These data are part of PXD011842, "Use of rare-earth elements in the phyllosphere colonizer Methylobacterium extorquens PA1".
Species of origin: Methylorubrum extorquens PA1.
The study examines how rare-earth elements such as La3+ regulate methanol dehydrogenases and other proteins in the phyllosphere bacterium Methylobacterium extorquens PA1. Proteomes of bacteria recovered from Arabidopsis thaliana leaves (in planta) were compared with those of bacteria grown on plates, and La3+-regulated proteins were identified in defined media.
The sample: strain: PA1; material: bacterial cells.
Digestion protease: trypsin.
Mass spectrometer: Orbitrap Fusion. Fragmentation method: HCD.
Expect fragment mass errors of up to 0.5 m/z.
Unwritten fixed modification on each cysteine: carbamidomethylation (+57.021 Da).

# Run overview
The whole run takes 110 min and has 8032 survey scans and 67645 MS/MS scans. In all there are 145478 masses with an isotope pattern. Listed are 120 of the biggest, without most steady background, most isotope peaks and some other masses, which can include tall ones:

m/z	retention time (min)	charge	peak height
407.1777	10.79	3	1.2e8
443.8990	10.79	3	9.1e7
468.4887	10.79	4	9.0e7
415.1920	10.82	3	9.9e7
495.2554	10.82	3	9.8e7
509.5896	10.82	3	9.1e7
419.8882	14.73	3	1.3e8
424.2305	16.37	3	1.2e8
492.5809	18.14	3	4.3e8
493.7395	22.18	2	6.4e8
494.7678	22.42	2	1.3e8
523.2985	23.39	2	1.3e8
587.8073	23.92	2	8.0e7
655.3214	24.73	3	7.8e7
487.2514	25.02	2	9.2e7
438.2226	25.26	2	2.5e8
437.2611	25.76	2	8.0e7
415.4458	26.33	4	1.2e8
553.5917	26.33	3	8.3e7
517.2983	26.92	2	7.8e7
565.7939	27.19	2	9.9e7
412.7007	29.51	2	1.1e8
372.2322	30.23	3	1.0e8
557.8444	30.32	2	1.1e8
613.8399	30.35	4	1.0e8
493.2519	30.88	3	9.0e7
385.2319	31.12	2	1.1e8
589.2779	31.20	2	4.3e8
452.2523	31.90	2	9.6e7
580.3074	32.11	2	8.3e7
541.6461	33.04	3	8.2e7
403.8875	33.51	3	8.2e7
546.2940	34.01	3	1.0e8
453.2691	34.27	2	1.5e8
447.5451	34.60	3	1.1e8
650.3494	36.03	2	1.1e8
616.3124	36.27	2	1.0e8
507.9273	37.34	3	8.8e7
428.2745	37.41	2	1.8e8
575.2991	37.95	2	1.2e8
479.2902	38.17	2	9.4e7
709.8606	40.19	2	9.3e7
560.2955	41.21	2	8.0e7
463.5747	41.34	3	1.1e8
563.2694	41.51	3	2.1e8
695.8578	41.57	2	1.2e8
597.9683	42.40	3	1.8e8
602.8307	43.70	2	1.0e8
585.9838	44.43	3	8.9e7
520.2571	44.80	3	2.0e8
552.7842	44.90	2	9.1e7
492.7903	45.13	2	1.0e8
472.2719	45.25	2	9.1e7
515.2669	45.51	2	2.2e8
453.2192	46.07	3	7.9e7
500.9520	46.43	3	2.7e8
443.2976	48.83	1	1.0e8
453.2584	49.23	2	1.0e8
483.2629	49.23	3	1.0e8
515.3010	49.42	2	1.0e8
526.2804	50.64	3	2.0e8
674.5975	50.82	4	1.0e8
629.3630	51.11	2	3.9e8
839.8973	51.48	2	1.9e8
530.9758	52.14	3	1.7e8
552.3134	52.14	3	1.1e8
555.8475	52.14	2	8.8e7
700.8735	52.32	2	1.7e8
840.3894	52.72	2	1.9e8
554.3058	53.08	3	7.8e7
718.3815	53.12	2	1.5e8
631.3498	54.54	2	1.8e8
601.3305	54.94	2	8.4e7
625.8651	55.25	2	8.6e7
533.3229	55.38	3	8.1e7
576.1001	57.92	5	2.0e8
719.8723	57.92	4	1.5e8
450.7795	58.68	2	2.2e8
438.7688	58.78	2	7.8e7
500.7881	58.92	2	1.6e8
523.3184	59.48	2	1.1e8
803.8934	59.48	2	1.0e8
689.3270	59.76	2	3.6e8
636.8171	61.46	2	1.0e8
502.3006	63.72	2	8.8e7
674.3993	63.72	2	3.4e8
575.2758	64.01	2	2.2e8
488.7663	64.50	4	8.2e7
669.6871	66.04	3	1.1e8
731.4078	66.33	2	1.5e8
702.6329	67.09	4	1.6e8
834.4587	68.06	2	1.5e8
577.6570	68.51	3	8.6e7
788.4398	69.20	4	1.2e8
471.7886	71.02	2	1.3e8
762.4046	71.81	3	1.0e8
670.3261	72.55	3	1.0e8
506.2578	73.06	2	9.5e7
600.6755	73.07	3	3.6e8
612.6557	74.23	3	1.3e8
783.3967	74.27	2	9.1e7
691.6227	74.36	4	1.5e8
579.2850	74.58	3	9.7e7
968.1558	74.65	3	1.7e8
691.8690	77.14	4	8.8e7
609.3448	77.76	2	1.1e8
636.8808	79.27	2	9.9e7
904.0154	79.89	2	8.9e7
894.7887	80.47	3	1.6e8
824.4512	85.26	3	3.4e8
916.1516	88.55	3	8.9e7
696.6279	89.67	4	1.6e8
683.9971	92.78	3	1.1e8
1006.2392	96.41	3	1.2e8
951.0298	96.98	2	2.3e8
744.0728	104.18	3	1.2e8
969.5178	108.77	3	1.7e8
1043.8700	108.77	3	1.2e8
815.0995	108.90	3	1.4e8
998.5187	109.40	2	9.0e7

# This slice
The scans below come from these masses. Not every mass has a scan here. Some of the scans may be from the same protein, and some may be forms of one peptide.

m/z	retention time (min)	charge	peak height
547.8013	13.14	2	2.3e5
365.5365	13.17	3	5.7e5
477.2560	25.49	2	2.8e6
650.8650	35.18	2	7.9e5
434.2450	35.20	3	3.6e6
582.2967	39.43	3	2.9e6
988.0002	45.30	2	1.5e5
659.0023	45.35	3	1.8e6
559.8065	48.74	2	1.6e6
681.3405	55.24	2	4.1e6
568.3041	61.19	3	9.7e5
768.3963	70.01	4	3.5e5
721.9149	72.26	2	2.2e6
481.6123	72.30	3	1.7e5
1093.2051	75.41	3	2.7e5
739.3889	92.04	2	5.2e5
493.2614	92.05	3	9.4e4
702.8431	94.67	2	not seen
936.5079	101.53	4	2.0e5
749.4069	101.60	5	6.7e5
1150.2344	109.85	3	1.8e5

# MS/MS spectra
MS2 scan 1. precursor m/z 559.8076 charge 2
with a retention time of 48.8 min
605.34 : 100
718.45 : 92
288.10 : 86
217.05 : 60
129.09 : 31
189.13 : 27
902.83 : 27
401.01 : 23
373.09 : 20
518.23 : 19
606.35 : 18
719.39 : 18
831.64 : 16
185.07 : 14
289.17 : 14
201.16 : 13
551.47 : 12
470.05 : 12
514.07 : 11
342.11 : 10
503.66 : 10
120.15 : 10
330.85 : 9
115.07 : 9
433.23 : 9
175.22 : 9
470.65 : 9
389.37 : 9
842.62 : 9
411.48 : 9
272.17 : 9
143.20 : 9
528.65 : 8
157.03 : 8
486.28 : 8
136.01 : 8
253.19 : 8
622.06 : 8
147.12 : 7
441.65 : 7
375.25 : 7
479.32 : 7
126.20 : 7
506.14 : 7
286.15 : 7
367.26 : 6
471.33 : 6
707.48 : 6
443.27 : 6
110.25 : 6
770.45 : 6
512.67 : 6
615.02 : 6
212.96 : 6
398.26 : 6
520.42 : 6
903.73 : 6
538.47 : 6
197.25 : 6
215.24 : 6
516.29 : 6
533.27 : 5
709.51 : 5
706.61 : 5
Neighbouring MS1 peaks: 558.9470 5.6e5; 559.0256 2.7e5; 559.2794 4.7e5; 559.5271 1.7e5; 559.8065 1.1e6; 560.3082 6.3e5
Match: SEALISETLR
Confidence: secure
Peak assignments:
605.34 : 100 y5
718.45 : 92 y6
288.10 : 86 y2 or b3
217.05 : 60 b2
129.09 : 31 n/a
189.13 : 27 a2
902.83 : 27 n/a
401.01 : 23 b4
373.09 : 20 a4
518.23 : 19 y4
606.35 : 18 y5 isotope
719.39 : 18 y6 isotope
831.64 : 16 y7 or b8
185.07 : 14 n/a
289.17 : 14 n/a
201.16 : 13 n/a
551.47 : 12 n/a
470.05 : 12 n/a
514.07 : 11 n/a
342.11 : 10 n/a
503.66 : 10 n/a
120.15 : 10 n/a
330.85 : 9 n/a
115.07 : 9 n/a
433.23 : 9 n/a
175.22 : 9 y1
470.65 : 9 n/a
389.37 : 9 y3
842.62 : 9 n/a
411.48 : 9 n/a
272.17 : 9 n/a
143.20 : 9 n/a
528.65 : 8 n/a
157.03 : 8 y1-H2O
486.28 : 8 a5
136.01 : 8 n/a
253.19 : 8 n/a
622.06 : 8 n/a
147.12 : 7 n/a
441.65 : 7 n/a
375.25 : 7 n/a
479.32 : 7 n/a
126.20 : 7 n/a
506.14 : 7 n/a
286.15 : 7 n/a
367.26 : 6 n/a
471.33 : 6 n/a
707.48 : 6 n/a
443.27 : 6 n/a
110.25 : 6 n/a
770.45 : 6 n/a
512.67 : 6 n/a
615.02 : 6 n/a
212.96 : 6 n/a
398.26 : 6 n/a
520.42 : 6 n/a
903.73 : 6 n/a
538.47 : 6 n/a
197.25 : 6 n/a
215.24 : 6 n/a
516.29 : 6 y9^2+
533.27 : 5 n/a
709.51 : 5 n/a
706.61 : 5 n/a

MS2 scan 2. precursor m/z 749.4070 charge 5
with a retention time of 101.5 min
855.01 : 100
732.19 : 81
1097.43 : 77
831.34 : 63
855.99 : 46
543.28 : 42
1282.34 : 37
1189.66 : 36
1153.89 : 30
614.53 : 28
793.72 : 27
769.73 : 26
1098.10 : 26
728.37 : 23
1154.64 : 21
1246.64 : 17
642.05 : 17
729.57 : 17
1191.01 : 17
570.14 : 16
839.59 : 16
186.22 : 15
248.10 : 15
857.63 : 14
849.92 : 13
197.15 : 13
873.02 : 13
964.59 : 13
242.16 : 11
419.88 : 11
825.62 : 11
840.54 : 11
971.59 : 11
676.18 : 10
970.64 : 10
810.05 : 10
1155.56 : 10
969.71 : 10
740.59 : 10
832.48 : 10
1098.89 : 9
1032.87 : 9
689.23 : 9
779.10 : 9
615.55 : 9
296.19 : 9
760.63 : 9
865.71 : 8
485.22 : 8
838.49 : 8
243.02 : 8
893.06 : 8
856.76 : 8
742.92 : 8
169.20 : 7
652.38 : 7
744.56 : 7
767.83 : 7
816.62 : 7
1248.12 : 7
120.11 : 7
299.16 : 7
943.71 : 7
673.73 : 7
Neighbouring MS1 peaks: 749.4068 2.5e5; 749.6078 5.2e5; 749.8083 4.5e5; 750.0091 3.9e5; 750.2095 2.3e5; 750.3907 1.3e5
Match: FDISHPKPIDEAELSRVEEIANAVLLQNAPVVTK
Confidence: probable
Peak assignments:
855.01 : 100 b23^3+
732.19 : 81 n/a
1097.43 : 77 b19^2+
831.34 : 63 b22^3+
855.99 : 46 n/a
543.28 : 42 y5
1282.34 : 37 n/a
1189.66 : 36 n/a
1153.89 : 30 b20^2+
614.53 : 28 n/a
793.72 : 27 n/a
769.73 : 26 n/a
1098.10 : 26 n/a
728.37 : 23 y7
1154.64 : 21 n/a
1246.64 : 17 n/a
642.05 : 17 n/a
729.57 : 17 n/a
1191.01 : 17 n/a
570.14 : 16 n/a
839.59 : 16 n/a
186.22 : 15 n/a
248.10 : 15 y2
857.63 : 14 n/a
849.92 : 13 n/a
197.15 : 13 n/a
873.02 : 13 n/a
964.59 : 13 n/a
242.16 : 11 n/a
419.88 : 11 n/a
825.62 : 11 n/a
840.54 : 11 n/a
971.59 : 11 n/a
676.18 : 10 n/a
970.64 : 10 n/a
810.05 : 10 n/a
1155.56 : 10 n/a
969.71 : 10 n/a
740.59 : 10 b13^2+
832.48 : 10 n/a
1098.89 : 9 n/a
1032.87 : 9 y19^2+ or b18^2+
689.23 : 9 n/a
779.10 : 9 n/a
615.55 : 9 n/a
296.19 : 9 n/a
760.63 : 9 n/a
865.71 : 8 n/a
485.22 : 8 y9^2+
838.49 : 8 y8-H2O
243.02 : 8 n/a
893.06 : 8 n/a
856.76 : 8 n/a
742.92 : 8 n/a
169.20 : 7 n/a
652.38 : 7 n/a
744.56 : 7 n/a
767.83 : 7 n/a
816.62 : 7 n/a
1248.12 : 7 n/a
120.11 : 7 n/a
299.16 : 7 n/a
943.71 : 7 n/a
673.73 : 7 n/a

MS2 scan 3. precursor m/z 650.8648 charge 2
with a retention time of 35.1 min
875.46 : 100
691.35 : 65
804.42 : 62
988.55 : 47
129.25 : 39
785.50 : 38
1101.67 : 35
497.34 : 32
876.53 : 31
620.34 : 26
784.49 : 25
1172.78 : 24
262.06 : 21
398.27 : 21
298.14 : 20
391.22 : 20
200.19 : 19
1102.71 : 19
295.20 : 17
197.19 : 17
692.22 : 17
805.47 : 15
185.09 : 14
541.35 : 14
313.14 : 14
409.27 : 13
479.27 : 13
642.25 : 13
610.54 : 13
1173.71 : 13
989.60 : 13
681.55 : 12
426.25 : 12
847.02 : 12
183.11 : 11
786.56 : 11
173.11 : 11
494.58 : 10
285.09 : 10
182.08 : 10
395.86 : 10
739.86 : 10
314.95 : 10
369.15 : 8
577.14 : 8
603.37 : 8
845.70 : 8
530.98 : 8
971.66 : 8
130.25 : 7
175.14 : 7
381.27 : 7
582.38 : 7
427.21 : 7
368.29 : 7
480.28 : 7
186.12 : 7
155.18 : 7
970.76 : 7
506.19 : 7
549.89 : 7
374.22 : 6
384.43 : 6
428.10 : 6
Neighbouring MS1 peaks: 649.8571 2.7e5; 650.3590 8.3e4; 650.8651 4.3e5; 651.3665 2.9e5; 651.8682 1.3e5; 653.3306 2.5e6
Match: KALLAIANDESR
Confidence: secure
Peak assignments:
875.46 : 100 y8
691.35 : 65 y6
804.42 : 62 y7
988.55 : 47 y9
129.25 : 39 n/a
785.50 : 38 n/a
1101.67 : 35 y10
497.34 : 32 b5
876.53 : 31 y8 isotope
620.34 : 26 y5
784.49 : 25 n/a
1172.78 : 24 y11
262.06 : 21 y2
398.27 : 21 a4 or b8^2+
298.14 : 20 n/a
391.22 : 20 y3
200.19 : 19 b2
1102.71 : 19 y10 isotope
295.20 : 17 b3-H2O
197.19 : 17 n/a
692.22 : 17 y6 isotope
805.47 : 15 y7 isotope
185.09 : 14 n/a
541.35 : 14 n/a
313.14 : 14 b3
409.27 : 13 b4-NH3
479.27 : 13 n/a
642.25 : 13 n/a
610.54 : 13 b6
1173.71 : 13 y11 isotope
989.60 : 13 y9 isotope
681.55 : 12 b7
426.25 : 12 b4
847.02 : 12 n/a
183.11 : 11 b2-NH3
786.56 : 11 n/a
173.11 : 11 n/a
494.58 : 10 n/a
285.09 : 10 n/a
182.08 : 10 b2-H2O
395.86 : 10 n/a
739.86 : 10 n/a
314.95 : 10 n/a
369.15 : 8 n/a
577.14 : 8 n/a
603.37 : 8 y5-NH3
845.70 : 8 n/a
530.98 : 8 n/a
971.66 : 8 y9-NH3
130.25 : 7 n/a
175.14 : 7 y1
381.27 : 7 n/a
582.38 : 7 a6
427.21 : 7 n/a
368.29 : 7 n/a
480.28 : 7 n/a
186.12 : 7 n/a
155.18 : 7 n/a
970.76 : 7 n/a
506.19 : 7 y4
549.89 : 7 n/a
374.22 : 6 y3-NH3
384.43 : 6 n/a
428.10 : 6 n/a

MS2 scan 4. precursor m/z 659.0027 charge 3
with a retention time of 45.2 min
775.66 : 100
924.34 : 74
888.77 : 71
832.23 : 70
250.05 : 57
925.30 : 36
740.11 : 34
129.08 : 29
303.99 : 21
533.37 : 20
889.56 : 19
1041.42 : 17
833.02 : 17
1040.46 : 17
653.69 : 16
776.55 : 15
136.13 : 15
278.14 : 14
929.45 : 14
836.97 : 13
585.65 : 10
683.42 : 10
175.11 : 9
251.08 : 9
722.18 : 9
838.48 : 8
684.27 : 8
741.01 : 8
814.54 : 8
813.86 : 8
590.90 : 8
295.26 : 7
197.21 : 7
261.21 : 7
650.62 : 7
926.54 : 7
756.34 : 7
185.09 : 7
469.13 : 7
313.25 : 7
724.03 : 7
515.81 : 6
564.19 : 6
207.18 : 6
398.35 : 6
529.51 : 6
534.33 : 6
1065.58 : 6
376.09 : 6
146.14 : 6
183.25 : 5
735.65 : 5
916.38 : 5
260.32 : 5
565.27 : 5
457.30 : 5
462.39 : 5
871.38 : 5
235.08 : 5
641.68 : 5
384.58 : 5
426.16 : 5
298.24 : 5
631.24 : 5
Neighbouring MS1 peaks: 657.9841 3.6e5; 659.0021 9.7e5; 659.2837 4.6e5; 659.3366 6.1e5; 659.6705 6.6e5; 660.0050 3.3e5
Compared with scan 3, this peptide measures about 674.27 Da heavier. Recurring here: that scan's b3 and y1. Shifted by that mass: that scan's y3 to 1065.58 (y8 here).
Match: KALLAIANDESREMEER
Confidence: secure
Peak assignments:
775.66 : 100 y13^2+
924.34 : 74 y16^2+
888.77 : 71 y15^2+
832.23 : 70 y14^2+
250.05 : 57 n/a
925.30 : 36 n/a
740.11 : 34 y12^2+
129.08 : 29 n/a
303.99 : 21 y2
533.37 : 20 y8^2+
889.56 : 19 n/a
1041.42 : 17 n/a
833.02 : 17 n/a
1040.46 : 17 n/a
653.69 : 16 n/a
776.55 : 15 n/a
136.13 : 15 n/a
278.14 : 14 n/a
929.45 : 14 n/a
836.97 : 13 n/a
585.65 : 10 n/a
683.42 : 10 y11^2+
175.11 : 9 y1
251.08 : 9 n/a
722.18 : 9 n/a
838.48 : 8 n/a
684.27 : 8 n/a
741.01 : 8 n/a
814.54 : 8 n/a
813.86 : 8 n/a
590.90 : 8 y9^2+
295.26 : 7 b3-H2O
197.21 : 7 n/a
261.21 : 7 n/a
650.62 : 7 n/a
926.54 : 7 n/a
756.34 : 7 n/a
185.09 : 7 n/a
469.13 : 7 n/a
313.25 : 7 b3
724.03 : 7 n/a
515.81 : 6 n/a
564.19 : 6 y4
207.18 : 6 n/a
398.35 : 6 n/a
529.51 : 6 n/a
534.33 : 6 n/a
1065.58 : 6 y8
376.09 : 6 n/a
146.14 : 6 n/a
183.25 : 5 n/a
735.65 : 5 n/a
916.38 : 5 n/a
260.32 : 5 n/a
565.27 : 5 n/a
457.30 : 5 n/a
462.39 : 5 n/a
871.38 : 5 n/a
235.08 : 5 n/a
641.68 : 5 n/a
384.58 : 5 n/a
426.16 : 5 n/a
298.24 : 5 n/a
631.24 : 5 n/a

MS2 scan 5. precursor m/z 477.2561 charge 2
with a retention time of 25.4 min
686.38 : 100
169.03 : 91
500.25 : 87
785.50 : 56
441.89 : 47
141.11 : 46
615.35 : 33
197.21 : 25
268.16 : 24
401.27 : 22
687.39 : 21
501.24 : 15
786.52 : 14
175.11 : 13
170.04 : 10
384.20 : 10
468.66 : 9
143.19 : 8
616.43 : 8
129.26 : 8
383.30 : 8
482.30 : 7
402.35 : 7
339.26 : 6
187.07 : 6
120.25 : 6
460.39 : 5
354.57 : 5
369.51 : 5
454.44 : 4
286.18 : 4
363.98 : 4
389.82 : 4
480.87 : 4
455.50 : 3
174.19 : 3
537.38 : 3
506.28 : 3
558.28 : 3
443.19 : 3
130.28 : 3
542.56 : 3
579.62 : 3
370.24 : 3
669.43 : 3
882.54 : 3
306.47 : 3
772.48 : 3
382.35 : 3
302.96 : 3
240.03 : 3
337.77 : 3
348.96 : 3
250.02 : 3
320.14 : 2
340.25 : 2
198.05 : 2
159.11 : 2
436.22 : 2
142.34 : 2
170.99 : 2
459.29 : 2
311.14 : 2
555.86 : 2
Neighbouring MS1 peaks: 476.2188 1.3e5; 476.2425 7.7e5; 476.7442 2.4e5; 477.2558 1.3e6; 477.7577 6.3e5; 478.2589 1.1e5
Match: APVADVPER
Confidence: secure
Peak assignments:
686.38 : 100 y6
169.03 : 91 b2
500.25 : 87 y4
785.50 : 56 y7
441.89 : 47 y8^2+
141.11 : 46 a2
615.35 : 33 y5
197.21 : 25 n/a
268.16 : 24 b3
401.27 : 22 y3
687.39 : 21 y6 isotope
501.24 : 15 y4 isotope
786.52 : 14 y7 isotope
175.11 : 13 y1
170.04 : 10 n/a
384.20 : 10 y3-NH3 or y7-H2O^2+
468.66 : 9 n/a
143.19 : 8 n/a
616.43 : 8 y5 isotope
129.26 : 8 n/a
383.30 : 8 y3-H2O
482.30 : 7 y4-H2O
402.35 : 7 y3 isotope
339.26 : 6 b4
187.07 : 6 n/a
120.25 : 6 n/a
460.39 : 5 n/a
354.57 : 5 n/a
369.51 : 5 n/a
454.44 : 4 n/a
286.18 : 4 y2-H2O
363.98 : 4 n/a
389.82 : 4 n/a
480.87 : 4 n/a
455.50 : 3 n/a
174.19 : 3 n/a
537.38 : 3 n/a
506.28 : 3 n/a
558.28 : 3 n/a
443.19 : 3 n/a
130.28 : 3 n/a
542.56 : 3 n/a
579.62 : 3 n/a
370.24 : 3 n/a
669.43 : 3 y6-NH3
882.54 : 3 y8
306.47 : 3 n/a
772.48 : 3 n/a
382.35 : 3 n/a
302.96 : 3 n/a
240.03 : 3 n/a
337.77 : 3 n/a
348.96 : 3 n/a
250.02 : 3 n/a
320.14 : 2 n/a
340.25 : 2 n/a
198.05 : 2 n/a
159.11 : 2 n/a
436.22 : 2 b5-H2O
142.34 : 2 n/a
170.99 : 2 n/a
459.29 : 2 n/a
311.14 : 2 n/a
555.86 : 2 n/a

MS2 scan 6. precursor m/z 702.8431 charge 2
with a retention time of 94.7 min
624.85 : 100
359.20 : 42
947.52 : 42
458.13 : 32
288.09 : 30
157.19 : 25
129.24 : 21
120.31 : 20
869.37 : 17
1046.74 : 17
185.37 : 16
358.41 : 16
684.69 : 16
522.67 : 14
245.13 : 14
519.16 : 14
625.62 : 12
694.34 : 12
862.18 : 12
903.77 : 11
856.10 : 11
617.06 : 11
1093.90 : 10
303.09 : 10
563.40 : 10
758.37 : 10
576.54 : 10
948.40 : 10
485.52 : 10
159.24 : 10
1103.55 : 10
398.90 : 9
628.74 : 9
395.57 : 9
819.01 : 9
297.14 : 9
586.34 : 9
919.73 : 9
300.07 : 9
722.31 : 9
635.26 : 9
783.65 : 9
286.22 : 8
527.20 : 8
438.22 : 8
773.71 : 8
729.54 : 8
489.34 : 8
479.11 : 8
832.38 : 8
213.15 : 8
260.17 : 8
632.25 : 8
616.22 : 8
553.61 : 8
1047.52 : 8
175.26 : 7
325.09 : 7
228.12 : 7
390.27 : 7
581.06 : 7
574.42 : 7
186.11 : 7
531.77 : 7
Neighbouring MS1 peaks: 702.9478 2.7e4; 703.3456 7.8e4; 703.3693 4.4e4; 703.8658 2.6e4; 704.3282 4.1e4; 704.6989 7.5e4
Match: (carb)-LMAVDEAIESGAR
Confidence: probable
Peak assignments:
624.85 : 100 y12^2+
359.20 : 42 b3
947.52 : 42 y9
458.13 : 32 b4
288.09 : 30 b2
157.19 : 25 b1 or y1-H2O
129.24 : 21 a1
120.31 : 20 n/a
869.37 : 17 n/a
1046.74 : 17 y10
185.37 : 16 n/a
358.41 : 16 n/a
684.69 : 16 n/a
522.67 : 14 n/a
245.13 : 14 n/a
519.16 : 14 y5
625.62 : 12 n/a
694.34 : 12 n/a
862.18 : 12 n/a
903.77 : 11 n/a
856.10 : 11 n/a
617.06 : 11 n/a
1093.90 : 10 n/a
303.09 : 10 y3
563.40 : 10 n/a
758.37 : 10 n/a
576.54 : 10 n/a
948.40 : 10 y9 isotope
485.52 : 10 n/a
159.24 : 10 n/a
1103.55 : 10 n/a
398.90 : 9 n/a
628.74 : 9 n/a
395.57 : 9 n/a
819.01 : 9 n/a
297.14 : 9 n/a
586.34 : 9 n/a
919.73 : 9 n/a
300.07 : 9 n/a
722.31 : 9 n/a
635.26 : 9 n/a
783.65 : 9 n/a
286.22 : 8 y3-NH3
527.20 : 8 n/a
438.22 : 8 n/a
773.71 : 8 n/a
729.54 : 8 n/a
489.34 : 8 n/a
479.11 : 8 n/a
832.38 : 8 y8
213.15 : 8 n/a
260.17 : 8 a2
632.25 : 8 y6
616.22 : 8 n/a
553.61 : 8 n/a
1047.52 : 8 n/a
175.26 : 7 y1
325.09 : 7 n/a
228.12 : 7 y2-H2O
390.27 : 7 y4
581.06 : 7 n/a
574.42 : 7 n/a
186.11 : 7 n/a
531.77 : 7 n/a

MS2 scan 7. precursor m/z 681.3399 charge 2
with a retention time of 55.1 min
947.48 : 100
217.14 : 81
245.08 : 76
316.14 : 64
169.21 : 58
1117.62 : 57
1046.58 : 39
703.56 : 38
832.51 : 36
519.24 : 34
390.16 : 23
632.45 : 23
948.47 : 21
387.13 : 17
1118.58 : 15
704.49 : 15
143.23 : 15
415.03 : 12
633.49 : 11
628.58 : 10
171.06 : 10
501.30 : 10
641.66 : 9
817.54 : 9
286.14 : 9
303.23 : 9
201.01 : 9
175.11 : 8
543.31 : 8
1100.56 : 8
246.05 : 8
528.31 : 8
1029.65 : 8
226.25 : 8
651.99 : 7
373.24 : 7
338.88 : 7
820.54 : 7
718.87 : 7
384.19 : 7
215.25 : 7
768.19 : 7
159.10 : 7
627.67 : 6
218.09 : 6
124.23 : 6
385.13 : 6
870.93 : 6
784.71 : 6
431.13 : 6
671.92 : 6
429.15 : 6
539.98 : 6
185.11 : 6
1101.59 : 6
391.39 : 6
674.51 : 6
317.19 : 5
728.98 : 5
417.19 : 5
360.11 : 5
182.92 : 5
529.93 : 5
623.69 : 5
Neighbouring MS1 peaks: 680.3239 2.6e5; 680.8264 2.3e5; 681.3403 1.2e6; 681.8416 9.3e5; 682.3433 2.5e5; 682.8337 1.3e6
Compared with scan 6, this peptide measures about 43.01 Da lighter. The peaks in common include that scan's y1, y3, y4, y5, y6, y8, y9 and y10. Shifted by that mass: scan 6's b2 to 245.08, b3 to 316.14, b4 to 415.03.
Match: LMAVDEAIESGAR
Confidence: secure
Peak assignments:
947.48 : 100 y9
217.14 : 81 a2
245.08 : 76 b2
316.14 : 64 b3
169.21 : 58 n/a
1117.62 : 57 y11
1046.58 : 39 y10
703.56 : 38 y7
832.51 : 36 y8
519.24 : 34 y5
390.16 : 23 y4
632.45 : 23 y6
948.47 : 21 y9 isotope
387.13 : 17 a4
1118.58 : 15 y11 isotope
704.49 : 15 y7 isotope
143.23 : 15 n/a
415.03 : 12 b4
633.49 : 11 y6 isotope
628.58 : 10 n/a
171.06 : 10 n/a
501.30 : 10 y5-H2O
641.66 : 9 n/a
817.54 : 9 n/a
286.14 : 9 y3-NH3
303.23 : 9 y3
201.01 : 9 n/a
175.11 : 8 y1
543.31 : 8 n/a
1100.56 : 8 y11-NH3
246.05 : 8 n/a
528.31 : 8 n/a
1029.65 : 8 y10-NH3
226.25 : 8 n/a
651.99 : 7 n/a
373.24 : 7 y4-NH3
338.88 : 7 n/a
820.54 : 7 n/a
718.87 : 7 n/a
384.19 : 7 n/a
215.25 : 7 n/a
768.19 : 7 n/a
159.10 : 7 n/a
627.67 : 6 n/a
218.09 : 6 n/a
124.23 : 6 n/a
385.13 : 6 n/a
870.93 : 6 n/a
784.71 : 6 n/a
431.13 : 6 n/a
671.92 : 6 n/a
429.15 : 6 n/a
539.98 : 6 n/a
185.11 : 6 n/a
1101.59 : 6 y11-NH3 isotope
391.39 : 6 n/a
674.51 : 6 n/a
317.19 : 5 n/a
728.98 : 5 n/a
417.19 : 5 n/a
360.11 : 5 n/a
182.92 : 5 n/a
529.93 : 5 n/a
623.69 : 5 n/a

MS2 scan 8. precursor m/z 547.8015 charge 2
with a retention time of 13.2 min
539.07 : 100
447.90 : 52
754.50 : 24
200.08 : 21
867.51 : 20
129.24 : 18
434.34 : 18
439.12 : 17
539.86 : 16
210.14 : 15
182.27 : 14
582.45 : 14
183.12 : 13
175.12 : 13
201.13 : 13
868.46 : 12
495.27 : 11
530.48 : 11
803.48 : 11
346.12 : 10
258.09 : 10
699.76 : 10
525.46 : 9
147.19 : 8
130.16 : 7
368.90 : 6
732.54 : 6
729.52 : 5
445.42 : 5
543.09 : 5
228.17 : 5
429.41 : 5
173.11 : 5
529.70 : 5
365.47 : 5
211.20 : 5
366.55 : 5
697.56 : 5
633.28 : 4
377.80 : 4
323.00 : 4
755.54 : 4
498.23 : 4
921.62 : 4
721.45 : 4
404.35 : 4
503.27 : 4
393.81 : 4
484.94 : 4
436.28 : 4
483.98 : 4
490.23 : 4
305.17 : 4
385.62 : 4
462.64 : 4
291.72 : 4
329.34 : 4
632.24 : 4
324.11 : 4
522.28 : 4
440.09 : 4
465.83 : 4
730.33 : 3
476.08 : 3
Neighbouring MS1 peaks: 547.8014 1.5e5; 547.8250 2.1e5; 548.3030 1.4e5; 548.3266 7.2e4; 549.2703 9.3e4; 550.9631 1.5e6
Match: QVLGDHVAQK
Confidence: secure
Peak assignments:
539.07 : 100 precursor-H2O^2+
447.90 : 52 n/a
754.50 : 24 y7
200.08 : 21 a2
867.51 : 20 y8
129.24 : 18 y1-H2O
434.34 : 18 y8^2+
439.12 : 17 n/a
539.86 : 16 n/a
210.14 : 15 b2-H2O
182.27 : 14 n/a
582.45 : 14 y5
183.12 : 13 n/a
175.12 : 13 n/a
201.13 : 13 n/a
868.46 : 12 y8 isotope
495.27 : 11 b5-H2O
530.48 : 11 n/a
803.48 : 11 b8-NH3
346.12 : 10 n/a
258.09 : 10 n/a
699.76 : 10 n/a
525.46 : 9 n/a
147.19 : 8 y1
130.16 : 7 n/a
368.90 : 6 n/a
732.54 : 6 n/a
729.52 : 5 n/a
445.42 : 5 y4
543.09 : 5 n/a
228.17 : 5 b2
429.41 : 5 n/a
173.11 : 5 n/a
529.70 : 5 n/a
365.47 : 5 n/a
211.20 : 5 n/a
366.55 : 5 n/a
697.56 : 5 y6
633.28 : 4 b6-NH3
377.80 : 4 y7^2+
323.00 : 4 n/a
755.54 : 4 y7 isotope
498.23 : 4 n/a
921.62 : 4 n/a
721.45 : 4 a7
404.35 : 4 n/a
503.27 : 4 n/a
393.81 : 4 n/a
484.94 : 4 n/a
436.28 : 4 n/a
483.98 : 4 y9^2+
490.23 : 4 n/a
305.17 : 4 n/a
385.62 : 4 n/a
462.64 : 4 n/a
291.72 : 4 y5^2+
329.34 : 4 y3-NH3
632.24 : 4 n/a
324.11 : 4 n/a
522.28 : 4 n/a
440.09 : 4 n/a
465.83 : 4 n/a
730.33 : 3 n/a
476.08 : 3 n/a

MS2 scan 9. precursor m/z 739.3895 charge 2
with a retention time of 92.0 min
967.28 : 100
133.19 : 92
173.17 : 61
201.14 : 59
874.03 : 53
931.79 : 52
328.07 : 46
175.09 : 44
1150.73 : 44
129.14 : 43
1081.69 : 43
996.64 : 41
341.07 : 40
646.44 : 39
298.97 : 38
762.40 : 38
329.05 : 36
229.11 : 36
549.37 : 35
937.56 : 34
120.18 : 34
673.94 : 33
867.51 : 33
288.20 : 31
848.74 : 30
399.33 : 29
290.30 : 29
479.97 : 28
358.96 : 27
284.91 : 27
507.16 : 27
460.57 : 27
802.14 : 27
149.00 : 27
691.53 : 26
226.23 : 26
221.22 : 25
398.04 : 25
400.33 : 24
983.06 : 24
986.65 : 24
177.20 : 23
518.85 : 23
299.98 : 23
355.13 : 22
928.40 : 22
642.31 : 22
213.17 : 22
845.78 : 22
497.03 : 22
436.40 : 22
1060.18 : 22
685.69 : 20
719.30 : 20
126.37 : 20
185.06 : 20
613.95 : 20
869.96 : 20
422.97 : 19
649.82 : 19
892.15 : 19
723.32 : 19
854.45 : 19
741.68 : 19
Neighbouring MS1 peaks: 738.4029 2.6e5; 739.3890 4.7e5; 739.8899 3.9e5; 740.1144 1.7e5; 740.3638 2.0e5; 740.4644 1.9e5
Match: IDVAPEAFEAFIR
Confidence: probable
Peak assignments:
967.28 : 100 n/a
133.19 : 92 n/a
173.17 : 61 n/a
201.14 : 59 a2
874.03 : 53 n/a
931.79 : 52 n/a
328.07 : 46 b3
175.09 : 44 y1
1150.73 : 44 y10
129.14 : 43 n/a
1081.69 : 43 n/a
996.64 : 41 n/a
341.07 : 40 n/a
646.44 : 39 n/a
298.97 : 38 n/a
762.40 : 38 n/a
329.05 : 36 n/a
229.11 : 36 b2
549.37 : 35 n/a
937.56 : 34 n/a
120.18 : 34 imm(F)
673.94 : 33 n/a
867.51 : 33 n/a
288.20 : 31 y2
848.74 : 30 n/a
399.33 : 29 b4
290.30 : 29 n/a
479.97 : 28 n/a
358.96 : 27 n/a
284.91 : 27 n/a
507.16 : 27 n/a
460.57 : 27 n/a
802.14 : 27 n/a
149.00 : 27 n/a
691.53 : 26 n/a
226.23 : 26 n/a
221.22 : 25 n/a
398.04 : 25 n/a
400.33 : 24 n/a
983.06 : 24 n/a
986.65 : 24 n/a
177.20 : 23 n/a
518.85 : 23 n/a
299.98 : 23 n/a
355.13 : 22 n/a
928.40 : 22 n/a
642.31 : 22 n/a
213.17 : 22 n/a
845.78 : 22 n/a
497.03 : 22 n/a
436.40 : 22 n/a
1060.18 : 22 n/a
685.69 : 20 n/a
719.30 : 20 n/a
126.37 : 20 n/a
185.06 : 20 n/a
613.95 : 20 n/a
869.96 : 20 n/a
422.97 : 19 n/a
649.82 : 19 n/a
892.15 : 19 n/a
723.32 : 19 n/a
854.45 : 19 n/a
741.68 : 19 n/a

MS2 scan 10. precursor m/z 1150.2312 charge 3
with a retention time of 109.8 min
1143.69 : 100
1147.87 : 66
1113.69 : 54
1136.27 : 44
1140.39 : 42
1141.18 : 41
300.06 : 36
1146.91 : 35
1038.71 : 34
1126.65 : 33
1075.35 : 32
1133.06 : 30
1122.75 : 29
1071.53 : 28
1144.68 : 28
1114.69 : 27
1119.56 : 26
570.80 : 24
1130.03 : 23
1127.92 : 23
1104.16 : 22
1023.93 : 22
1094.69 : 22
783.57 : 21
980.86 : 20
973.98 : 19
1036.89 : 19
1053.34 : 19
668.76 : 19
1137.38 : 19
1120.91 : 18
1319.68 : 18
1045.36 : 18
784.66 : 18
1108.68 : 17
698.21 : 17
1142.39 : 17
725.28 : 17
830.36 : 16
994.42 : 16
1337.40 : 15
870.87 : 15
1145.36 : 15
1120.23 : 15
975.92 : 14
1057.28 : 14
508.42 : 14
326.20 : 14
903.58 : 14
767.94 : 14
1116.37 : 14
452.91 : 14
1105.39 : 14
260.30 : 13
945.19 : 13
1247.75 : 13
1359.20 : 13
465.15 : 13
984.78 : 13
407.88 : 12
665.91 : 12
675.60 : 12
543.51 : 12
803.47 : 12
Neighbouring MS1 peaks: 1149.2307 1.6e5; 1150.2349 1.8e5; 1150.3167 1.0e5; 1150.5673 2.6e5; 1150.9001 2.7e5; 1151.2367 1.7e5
Match: DLAAGQNLSGETAFTLYDTYGFPLDLTQDALK
Confidence: probable
Peak assignments:
1143.69 : 100 n/a
1147.87 : 66 n/a
1113.69 : 54 y10
1136.27 : 44 n/a
1140.39 : 42 n/a
1141.18 : 41 n/a
300.06 : 36 b3
1146.91 : 35 y20^2+
1038.71 : 34 n/a
1126.65 : 33 n/a
1075.35 : 32 n/a
1133.06 : 30 n/a
1122.75 : 29 n/a
1071.53 : 28 n/a
1144.68 : 28 n/a
1114.69 : 27 y10 isotope
1119.56 : 26 n/a
570.80 : 24 n/a
1130.03 : 23 n/a
1127.92 : 23 n/a
1104.16 : 22 n/a
1023.93 : 22 n/a
1094.69 : 22 n/a
783.57 : 21 b8
980.86 : 20 n/a
973.98 : 19 n/a
1036.89 : 19 n/a
1053.34 : 19 n/a
668.76 : 19 n/a
1137.38 : 19 n/a
1120.91 : 18 n/a
1319.68 : 18 n/a
1045.36 : 18 n/a
784.66 : 18 n/a
1108.68 : 17 n/a
698.21 : 17 n/a
1142.39 : 17 n/a
725.28 : 17 n/a
830.36 : 16 n/a
994.42 : 16 n/a
1337.40 : 15 n/a
870.87 : 15 n/a
1145.36 : 15 n/a
1120.23 : 15 n/a
975.92 : 14 n/a
1057.28 : 14 n/a
508.42 : 14 n/a
326.20 : 14 n/a
903.58 : 14 y8
767.94 : 14 n/a
1116.37 : 14 n/a
452.91 : 14 n/a
1105.39 : 14 n/a
260.30 : 13 y2
945.19 : 13 n/a
1247.75 : 13 n/a
1359.20 : 13 n/a
465.15 : 13 n/a
984.78 : 13 n/a
407.88 : 12 n/a
665.91 : 12 n/a
675.60 : 12 y6
543.51 : 12 n/a
803.47 : 12 n/a

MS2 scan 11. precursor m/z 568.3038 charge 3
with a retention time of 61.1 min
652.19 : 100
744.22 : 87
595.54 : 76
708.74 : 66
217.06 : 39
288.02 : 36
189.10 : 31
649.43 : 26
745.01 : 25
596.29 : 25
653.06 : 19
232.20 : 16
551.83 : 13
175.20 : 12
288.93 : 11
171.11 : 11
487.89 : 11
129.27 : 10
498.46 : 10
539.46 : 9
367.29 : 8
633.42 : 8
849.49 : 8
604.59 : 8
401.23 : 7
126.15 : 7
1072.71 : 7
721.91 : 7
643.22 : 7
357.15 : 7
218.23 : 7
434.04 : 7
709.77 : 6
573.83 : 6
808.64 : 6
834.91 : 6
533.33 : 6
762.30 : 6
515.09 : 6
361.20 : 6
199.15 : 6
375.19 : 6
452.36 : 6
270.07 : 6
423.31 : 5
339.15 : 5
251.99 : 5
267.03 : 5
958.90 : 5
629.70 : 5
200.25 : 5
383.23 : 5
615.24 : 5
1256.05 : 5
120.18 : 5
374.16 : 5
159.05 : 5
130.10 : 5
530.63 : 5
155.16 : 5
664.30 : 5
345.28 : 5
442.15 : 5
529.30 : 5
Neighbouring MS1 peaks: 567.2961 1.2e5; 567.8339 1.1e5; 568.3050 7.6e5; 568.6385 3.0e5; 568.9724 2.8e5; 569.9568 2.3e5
Against scan 1, the neutral mass is about 584.29 Da heavier. Recurring here: scan 1's b2, b4 and y1. Moved by the same mass, divided by the ion's charge: that scan's y9^2+ to 808.64 (y14^2+ here).
Match: SEALISETLRLEEGR
Confidence: secure
Peak assignments:
652.19 : 100 y11^2+
744.22 : 87 y13^2+
595.54 : 76 y10^2+
708.74 : 66 y12^2+
217.06 : 39 b2
288.02 : 36 b3
189.10 : 31 a2
649.43 : 26 n/a
745.01 : 25 n/a
596.29 : 25 n/a
653.06 : 19 n/a
232.20 : 16 y2
551.83 : 13 y9^2+
175.20 : 12 y1
288.93 : 11 n/a
171.11 : 11 n/a
487.89 : 11 n/a
129.27 : 10 n/a
498.46 : 10 n/a
539.46 : 9 y14^3+
367.29 : 8 n/a
633.42 : 8 n/a
849.49 : 8 n/a
604.59 : 8 n/a
401.23 : 7 b4
126.15 : 7 n/a
1072.71 : 7 n/a
721.91 : 7 n/a
643.22 : 7 n/a
357.15 : 7 n/a
218.23 : 7 n/a
434.04 : 7 n/a
709.77 : 6 n/a
573.83 : 6 n/a
808.64 : 6 y14^2+
834.91 : 6 n/a
533.33 : 6 n/a
762.30 : 6 n/a
515.09 : 6 n/a
361.20 : 6 y3
199.15 : 6 b2-H2O
375.19 : 6 n/a
452.36 : 6 n/a
270.07 : 6 b3-H2O
423.31 : 5 n/a
339.15 : 5 n/a
251.99 : 5 n/a
267.03 : 5 n/a
958.90 : 5 n/a
629.70 : 5 n/a
200.25 : 5 n/a
383.23 : 5 b4-H2O
615.24 : 5 n/a
1256.05 : 5 n/a
120.18 : 5 n/a
374.16 : 5 n/a
159.05 : 5 n/a
130.10 : 5 n/a
530.63 : 5 n/a
155.16 : 5 n/a
664.30 : 5 n/a
345.28 : 5 n/a
442.15 : 5 n/a
529.30 : 5 n/a

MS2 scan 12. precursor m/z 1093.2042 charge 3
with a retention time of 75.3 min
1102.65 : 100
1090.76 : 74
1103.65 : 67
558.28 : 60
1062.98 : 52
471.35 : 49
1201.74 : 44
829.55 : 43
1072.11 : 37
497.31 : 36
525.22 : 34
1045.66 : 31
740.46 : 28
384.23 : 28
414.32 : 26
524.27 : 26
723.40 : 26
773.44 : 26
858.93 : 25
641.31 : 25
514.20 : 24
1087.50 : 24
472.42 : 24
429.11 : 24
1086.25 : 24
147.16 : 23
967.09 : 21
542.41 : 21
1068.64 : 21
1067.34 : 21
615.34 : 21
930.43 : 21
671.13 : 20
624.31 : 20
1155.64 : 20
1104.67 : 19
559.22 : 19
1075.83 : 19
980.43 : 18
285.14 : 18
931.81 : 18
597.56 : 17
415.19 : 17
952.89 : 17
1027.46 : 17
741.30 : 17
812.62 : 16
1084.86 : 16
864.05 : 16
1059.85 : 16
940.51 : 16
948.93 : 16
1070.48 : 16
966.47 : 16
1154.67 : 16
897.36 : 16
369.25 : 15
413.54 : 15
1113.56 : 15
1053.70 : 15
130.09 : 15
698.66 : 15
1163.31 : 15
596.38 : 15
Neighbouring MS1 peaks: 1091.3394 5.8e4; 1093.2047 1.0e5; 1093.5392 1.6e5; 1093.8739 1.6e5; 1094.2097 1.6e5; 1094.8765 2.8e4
Match: AGENGIVVANQTPFYGESGGQVGDTGTISGPGLK
Confidence: secure
Peak assignments:
1102.65 : 100 y12
1090.76 : 74 n/a
1103.65 : 67 y12 isotope
558.28 : 60 y6
1062.98 : 52 y22^2+
471.35 : 49 y5
1201.74 : 44 y13
829.55 : 43 y9
1072.11 : 37 n/a
497.31 : 36 n/a
525.22 : 34 n/a
1045.66 : 31 y11
740.46 : 28 b8
384.23 : 28 n/a
414.32 : 26 y4
524.27 : 26 b6-H2O
723.40 : 26 b8-NH3
773.44 : 26 n/a
858.93 : 25 y19^2+
641.31 : 25 b7
514.20 : 24 n/a
1087.50 : 24 precursor-H2O^3+
472.42 : 24 n/a
429.11 : 24 b5
1086.25 : 24 n/a
147.16 : 23 y1
967.09 : 21 n/a
542.41 : 21 b6
1068.64 : 21 n/a
1067.34 : 21 n/a
615.34 : 21 n/a
930.43 : 21 n/a
671.13 : 20 n/a
624.31 : 20 n/a
1155.64 : 20 n/a
1104.67 : 19 n/a
559.22 : 19 y6 isotope
1075.83 : 19 n/a
980.43 : 18 n/a
285.14 : 18 n/a
931.81 : 18 n/a
597.56 : 17 n/a
415.19 : 17 n/a
952.89 : 17 n/a
1027.46 : 17 n/a
741.30 : 17 b8 isotope
812.62 : 16 n/a
1084.86 : 16 n/a
864.05 : 16 n/a
1059.85 : 16 n/a
940.51 : 16 y20^2+
948.93 : 16 n/a
1070.48 : 16 n/a
966.47 : 16 n/a
1154.67 : 16 b12
897.36 : 16 n/a
369.25 : 15 n/a
413.54 : 15 n/a
1113.56 : 15 n/a
1053.70 : 15 b11 or y22-H2O^2+
130.09 : 15 n/a
698.66 : 15 n/a
1163.31 : 15 n/a
596.38 : 15 n/a

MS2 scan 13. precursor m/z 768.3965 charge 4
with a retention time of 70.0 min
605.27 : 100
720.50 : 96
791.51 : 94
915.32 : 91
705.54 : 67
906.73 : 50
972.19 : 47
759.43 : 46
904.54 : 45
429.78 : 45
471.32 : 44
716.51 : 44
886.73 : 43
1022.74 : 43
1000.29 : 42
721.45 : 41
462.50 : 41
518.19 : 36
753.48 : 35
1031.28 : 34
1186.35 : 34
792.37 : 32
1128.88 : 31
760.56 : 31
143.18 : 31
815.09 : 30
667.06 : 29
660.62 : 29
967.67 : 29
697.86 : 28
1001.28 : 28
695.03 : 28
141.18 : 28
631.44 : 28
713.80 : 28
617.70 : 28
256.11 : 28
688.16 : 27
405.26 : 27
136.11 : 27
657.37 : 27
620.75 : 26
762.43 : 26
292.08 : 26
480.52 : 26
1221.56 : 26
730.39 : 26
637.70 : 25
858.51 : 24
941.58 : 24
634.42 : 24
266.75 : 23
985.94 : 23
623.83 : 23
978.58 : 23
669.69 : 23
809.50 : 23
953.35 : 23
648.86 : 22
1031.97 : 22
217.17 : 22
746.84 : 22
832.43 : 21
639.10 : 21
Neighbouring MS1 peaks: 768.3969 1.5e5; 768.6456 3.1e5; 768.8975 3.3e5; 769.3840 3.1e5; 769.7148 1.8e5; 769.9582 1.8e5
Match: GLPASGFAGGNVTIPHKEAAYQLADSLTER
Confidence: probable
Peak assignments:
605.27 : 100 y5
720.50 : 96 y6
791.51 : 94 y7
915.32 : 91 y16^2+
705.54 : 67 n/a
906.73 : 50 n/a
972.19 : 47 n/a
759.43 : 46 n/a
904.54 : 45 y8
429.78 : 45 n/a
471.32 : 44 n/a
716.51 : 44 n/a
886.73 : 43 n/a
1022.74 : 43 n/a
1000.29 : 42 n/a
721.45 : 41 y6 isotope
462.50 : 41 n/a
518.19 : 36 y4
753.48 : 35 n/a
1031.28 : 34 n/a
1186.35 : 34 n/a
792.37 : 32 y7 isotope
1128.88 : 31 y20^2+
760.56 : 31 n/a
143.18 : 31 a2
815.09 : 30 n/a
667.06 : 29 n/a
660.62 : 29 n/a
967.67 : 29 y28^3+
697.86 : 28 n/a
1001.28 : 28 n/a
695.03 : 28 n/a
141.18 : 28 n/a
631.44 : 28 n/a
713.80 : 28 n/a
617.70 : 28 n/a
256.11 : 28 n/a
688.16 : 27 n/a
405.26 : 27 y3
136.11 : 27 imm(Y)
657.37 : 27 n/a
620.75 : 26 n/a
762.43 : 26 n/a
292.08 : 26 n/a
480.52 : 26 n/a
1221.56 : 26 y23^2+
730.39 : 26 n/a
637.70 : 25 n/a
858.51 : 24 n/a
941.58 : 24 n/a
634.42 : 24 n/a
266.75 : 23 n/a
985.94 : 23 n/a
623.83 : 23 n/a
978.58 : 23 n/a
669.69 : 23 y12^2+
809.50 : 23 n/a
953.35 : 23 n/a
648.86 : 22 n/a
1031.97 : 22 n/a
217.17 : 22 n/a
746.84 : 22 n/a
832.43 : 21 n/a
639.10 : 21 n/a

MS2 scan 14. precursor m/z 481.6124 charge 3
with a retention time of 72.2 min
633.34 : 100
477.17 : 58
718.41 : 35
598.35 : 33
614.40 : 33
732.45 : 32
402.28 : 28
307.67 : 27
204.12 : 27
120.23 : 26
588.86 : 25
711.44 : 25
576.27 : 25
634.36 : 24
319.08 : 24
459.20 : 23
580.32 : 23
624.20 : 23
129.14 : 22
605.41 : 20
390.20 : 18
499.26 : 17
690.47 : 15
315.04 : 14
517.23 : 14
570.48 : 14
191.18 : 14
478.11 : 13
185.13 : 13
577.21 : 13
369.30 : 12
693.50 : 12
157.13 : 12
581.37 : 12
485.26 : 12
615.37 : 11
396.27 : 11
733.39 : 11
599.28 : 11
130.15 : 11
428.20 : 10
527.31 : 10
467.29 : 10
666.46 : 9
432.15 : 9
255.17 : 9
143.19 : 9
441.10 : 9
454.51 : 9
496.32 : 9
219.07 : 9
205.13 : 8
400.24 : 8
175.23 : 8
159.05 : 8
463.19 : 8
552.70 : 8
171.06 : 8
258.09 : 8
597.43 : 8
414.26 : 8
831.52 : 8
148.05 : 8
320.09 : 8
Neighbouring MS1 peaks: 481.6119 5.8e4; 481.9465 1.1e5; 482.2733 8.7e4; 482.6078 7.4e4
Match: LGSGIVALVGVSADGK
Confidence: secure
Peak assignments:
633.34 : 100 y7
477.17 : 58 y5
718.41 : 35 n/a
598.35 : 33 b7
614.40 : 33 n/a
732.45 : 32 y8
402.28 : 28 n/a
307.67 : 27 n/a
204.12 : 27 y2
120.23 : 26 n/a
588.86 : 25 n/a
711.44 : 25 b8
576.27 : 25 y6
634.36 : 24 y7 isotope
319.08 : 24 y3
459.20 : 23 y5-H2O or y10^2+
580.32 : 23 b7-H2O
624.20 : 23 n/a
129.14 : 22 y1-H2O
605.41 : 20 n/a
390.20 : 18 y4
499.26 : 17 n/a
690.47 : 15 n/a
315.04 : 14 n/a
517.23 : 14 n/a
570.48 : 14 n/a
191.18 : 14 n/a
478.11 : 13 y5 isotope
185.13 : 13 n/a
577.21 : 13 n/a
369.30 : 12 n/a
693.50 : 12 n/a
157.13 : 12 n/a
581.37 : 12 b7-H2O isotope
485.26 : 12 n/a
615.37 : 11 n/a
396.27 : 11 n/a
733.39 : 11 y8 isotope
599.28 : 11 b7 isotope
130.15 : 11 n/a
428.20 : 10 b5
527.31 : 10 b6 or b12^2+
467.29 : 10 n/a
666.46 : 9 n/a
432.15 : 9 n/a
255.17 : 9 n/a
143.19 : 9 n/a
441.10 : 9 n/a
454.51 : 9 n/a
496.32 : 9 n/a
219.07 : 9 n/a
205.13 : 8 n/a
400.24 : 8 a5
175.23 : 8 n/a
159.05 : 8 n/a
463.19 : 8 n/a
552.70 : 8 n/a
171.06 : 8 b2
258.09 : 8 b3
597.43 : 8 n/a
414.26 : 8 y9-H2O^2+
831.52 : 8 n/a
148.05 : 8 n/a
320.09 : 8 n/a

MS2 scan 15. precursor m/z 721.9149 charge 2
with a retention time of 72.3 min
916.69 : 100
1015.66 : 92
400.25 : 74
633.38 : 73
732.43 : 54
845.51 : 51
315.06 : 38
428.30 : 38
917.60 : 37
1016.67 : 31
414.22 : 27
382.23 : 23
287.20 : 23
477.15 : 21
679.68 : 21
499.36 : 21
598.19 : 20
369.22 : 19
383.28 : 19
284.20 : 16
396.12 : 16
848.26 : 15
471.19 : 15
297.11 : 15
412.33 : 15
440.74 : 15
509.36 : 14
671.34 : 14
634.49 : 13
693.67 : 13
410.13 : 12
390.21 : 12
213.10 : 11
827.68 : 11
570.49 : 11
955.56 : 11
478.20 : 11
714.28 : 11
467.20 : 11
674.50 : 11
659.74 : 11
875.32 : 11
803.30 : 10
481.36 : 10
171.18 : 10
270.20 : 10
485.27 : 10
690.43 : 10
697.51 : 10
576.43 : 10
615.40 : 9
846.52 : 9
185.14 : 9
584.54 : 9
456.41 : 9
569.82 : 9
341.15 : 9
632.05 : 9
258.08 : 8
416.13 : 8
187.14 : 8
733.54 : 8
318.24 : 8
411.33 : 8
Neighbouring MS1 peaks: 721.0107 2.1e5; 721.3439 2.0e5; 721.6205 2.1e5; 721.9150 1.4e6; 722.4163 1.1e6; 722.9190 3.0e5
Same neutral mass as scan 14, in a different charge state and at about the same time. The peaks in common include scan 14's b2, b3, b5, y4, y5, y6, y7 and y8.
Match: LGSGIVALVGVSADGK
Confidence: secure
Peak assignments:
916.69 : 100 y10
1015.66 : 92 y11
400.25 : 74 a5
633.38 : 73 y7
732.43 : 54 y8
845.51 : 51 y9
315.06 : 38 b4
428.30 : 38 b5
917.60 : 37 y10 isotope
1016.67 : 31 y11 isotope
414.22 : 27 n/a
382.23 : 23 n/a
287.20 : 23 a4
477.15 : 21 y5
679.68 : 21 n/a
499.36 : 21 a6
598.19 : 20 n/a
369.22 : 19 n/a
383.28 : 19 n/a
284.20 : 16 n/a
396.12 : 16 n/a
848.26 : 15 n/a
471.19 : 15 n/a
297.11 : 15 b4-H2O
412.33 : 15 n/a
440.74 : 15 n/a
509.36 : 14 b6-H2O
671.34 : 14 n/a
634.49 : 13 y7 isotope
693.67 : 13 n/a
410.13 : 12 n/a
390.21 : 12 y4
213.10 : 11 n/a
827.68 : 11 n/a
570.49 : 11 a7
955.56 : 11 n/a
478.20 : 11 n/a
714.28 : 11 n/a
467.20 : 11 n/a
674.50 : 11 n/a
659.74 : 11 n/a
875.32 : 11 n/a
803.30 : 10 n/a
481.36 : 10 n/a
171.18 : 10 b2
270.20 : 10 n/a
485.27 : 10 n/a
690.43 : 10 n/a
697.51 : 10 n/a
576.43 : 10 y6
615.40 : 9 n/a
846.52 : 9 y9 isotope
185.14 : 9 n/a
584.54 : 9 n/a
456.41 : 9 n/a
569.82 : 9 n/a
341.15 : 9 n/a
632.05 : 9 n/a
258.08 : 8 b3
416.13 : 8 n/a
187.14 : 8 y2-NH3
733.54 : 8 y8 isotope
318.24 : 8 n/a
411.33 : 8 n/a

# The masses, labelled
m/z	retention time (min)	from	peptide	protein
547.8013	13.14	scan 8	QVLGDHVAQK	alaS
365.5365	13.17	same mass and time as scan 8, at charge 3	QVLGDHVAQK	alaS
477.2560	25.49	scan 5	APVADVPER	alaS
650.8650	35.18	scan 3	KALLAIANDESR	rpsN
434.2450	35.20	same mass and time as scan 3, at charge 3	KALLAIANDESR	rpsN
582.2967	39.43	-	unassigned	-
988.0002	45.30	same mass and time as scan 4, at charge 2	KALLAIANDESREMEER	rpsN
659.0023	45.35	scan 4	KALLAIANDESREMEER	rpsN
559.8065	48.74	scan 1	SEALISETLR	alaS
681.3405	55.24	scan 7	LMAVDEAIESGAR	alaS
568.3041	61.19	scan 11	SEALISETLRLEEGR	alaS
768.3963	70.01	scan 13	GLPASGFAGGNVTIPHKEAAYQLADSLTER	a variant or close relative of aroE
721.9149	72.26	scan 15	LGSGIVALVGVSADGK	alaS
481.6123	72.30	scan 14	LGSGIVALVGVSADGK	alaS
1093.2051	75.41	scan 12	AGENGIVVANQTPFYGESGGQVGDTGTISGPGLK	alaS
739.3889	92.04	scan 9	IDVAPEAFEAFIR	aroE
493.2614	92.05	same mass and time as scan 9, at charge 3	IDVAPEAFEAFIR	aroE
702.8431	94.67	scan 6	(carb)-LMAVDEAIESGAR	alaS
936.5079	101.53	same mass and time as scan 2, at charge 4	FDISHPKPIDEAELSRVEEIANAVLLQNAPVVTK	alaS
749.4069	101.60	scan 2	FDISHPKPIDEAELSRVEEIANAVLLQNAPVVTK	alaS
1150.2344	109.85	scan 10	DLAAGQNLSGETAFTLYDTYGFPLDLTQDALK	alaS

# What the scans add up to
- Scans 1, 2, 5, 6, 7, 8, 10, 11, 12, 14 and 15: 9 peptides of Alanine--tRNA ligase (alaS, A9W5Y4, Methylorubrum extorquens). These scans cover residues 344-358, 376-407, 484-517, 576-585, 596-642, 738-746 and 812-827 of its 891 residues.
- Scans 3 and 4: 2 peptides of Small ribosomal subunit protein uS14 (rpsN, A9W4S7, Methylorubrum extorquens). These scans cover residues 25-41 of its 101 residues.
- Scans 9 and 13: 2 peptides of Shikimate dehydrogenase (NADP(+)) (aroE, B7KUC5, Methylorubrum extorquens) or of its close relatives.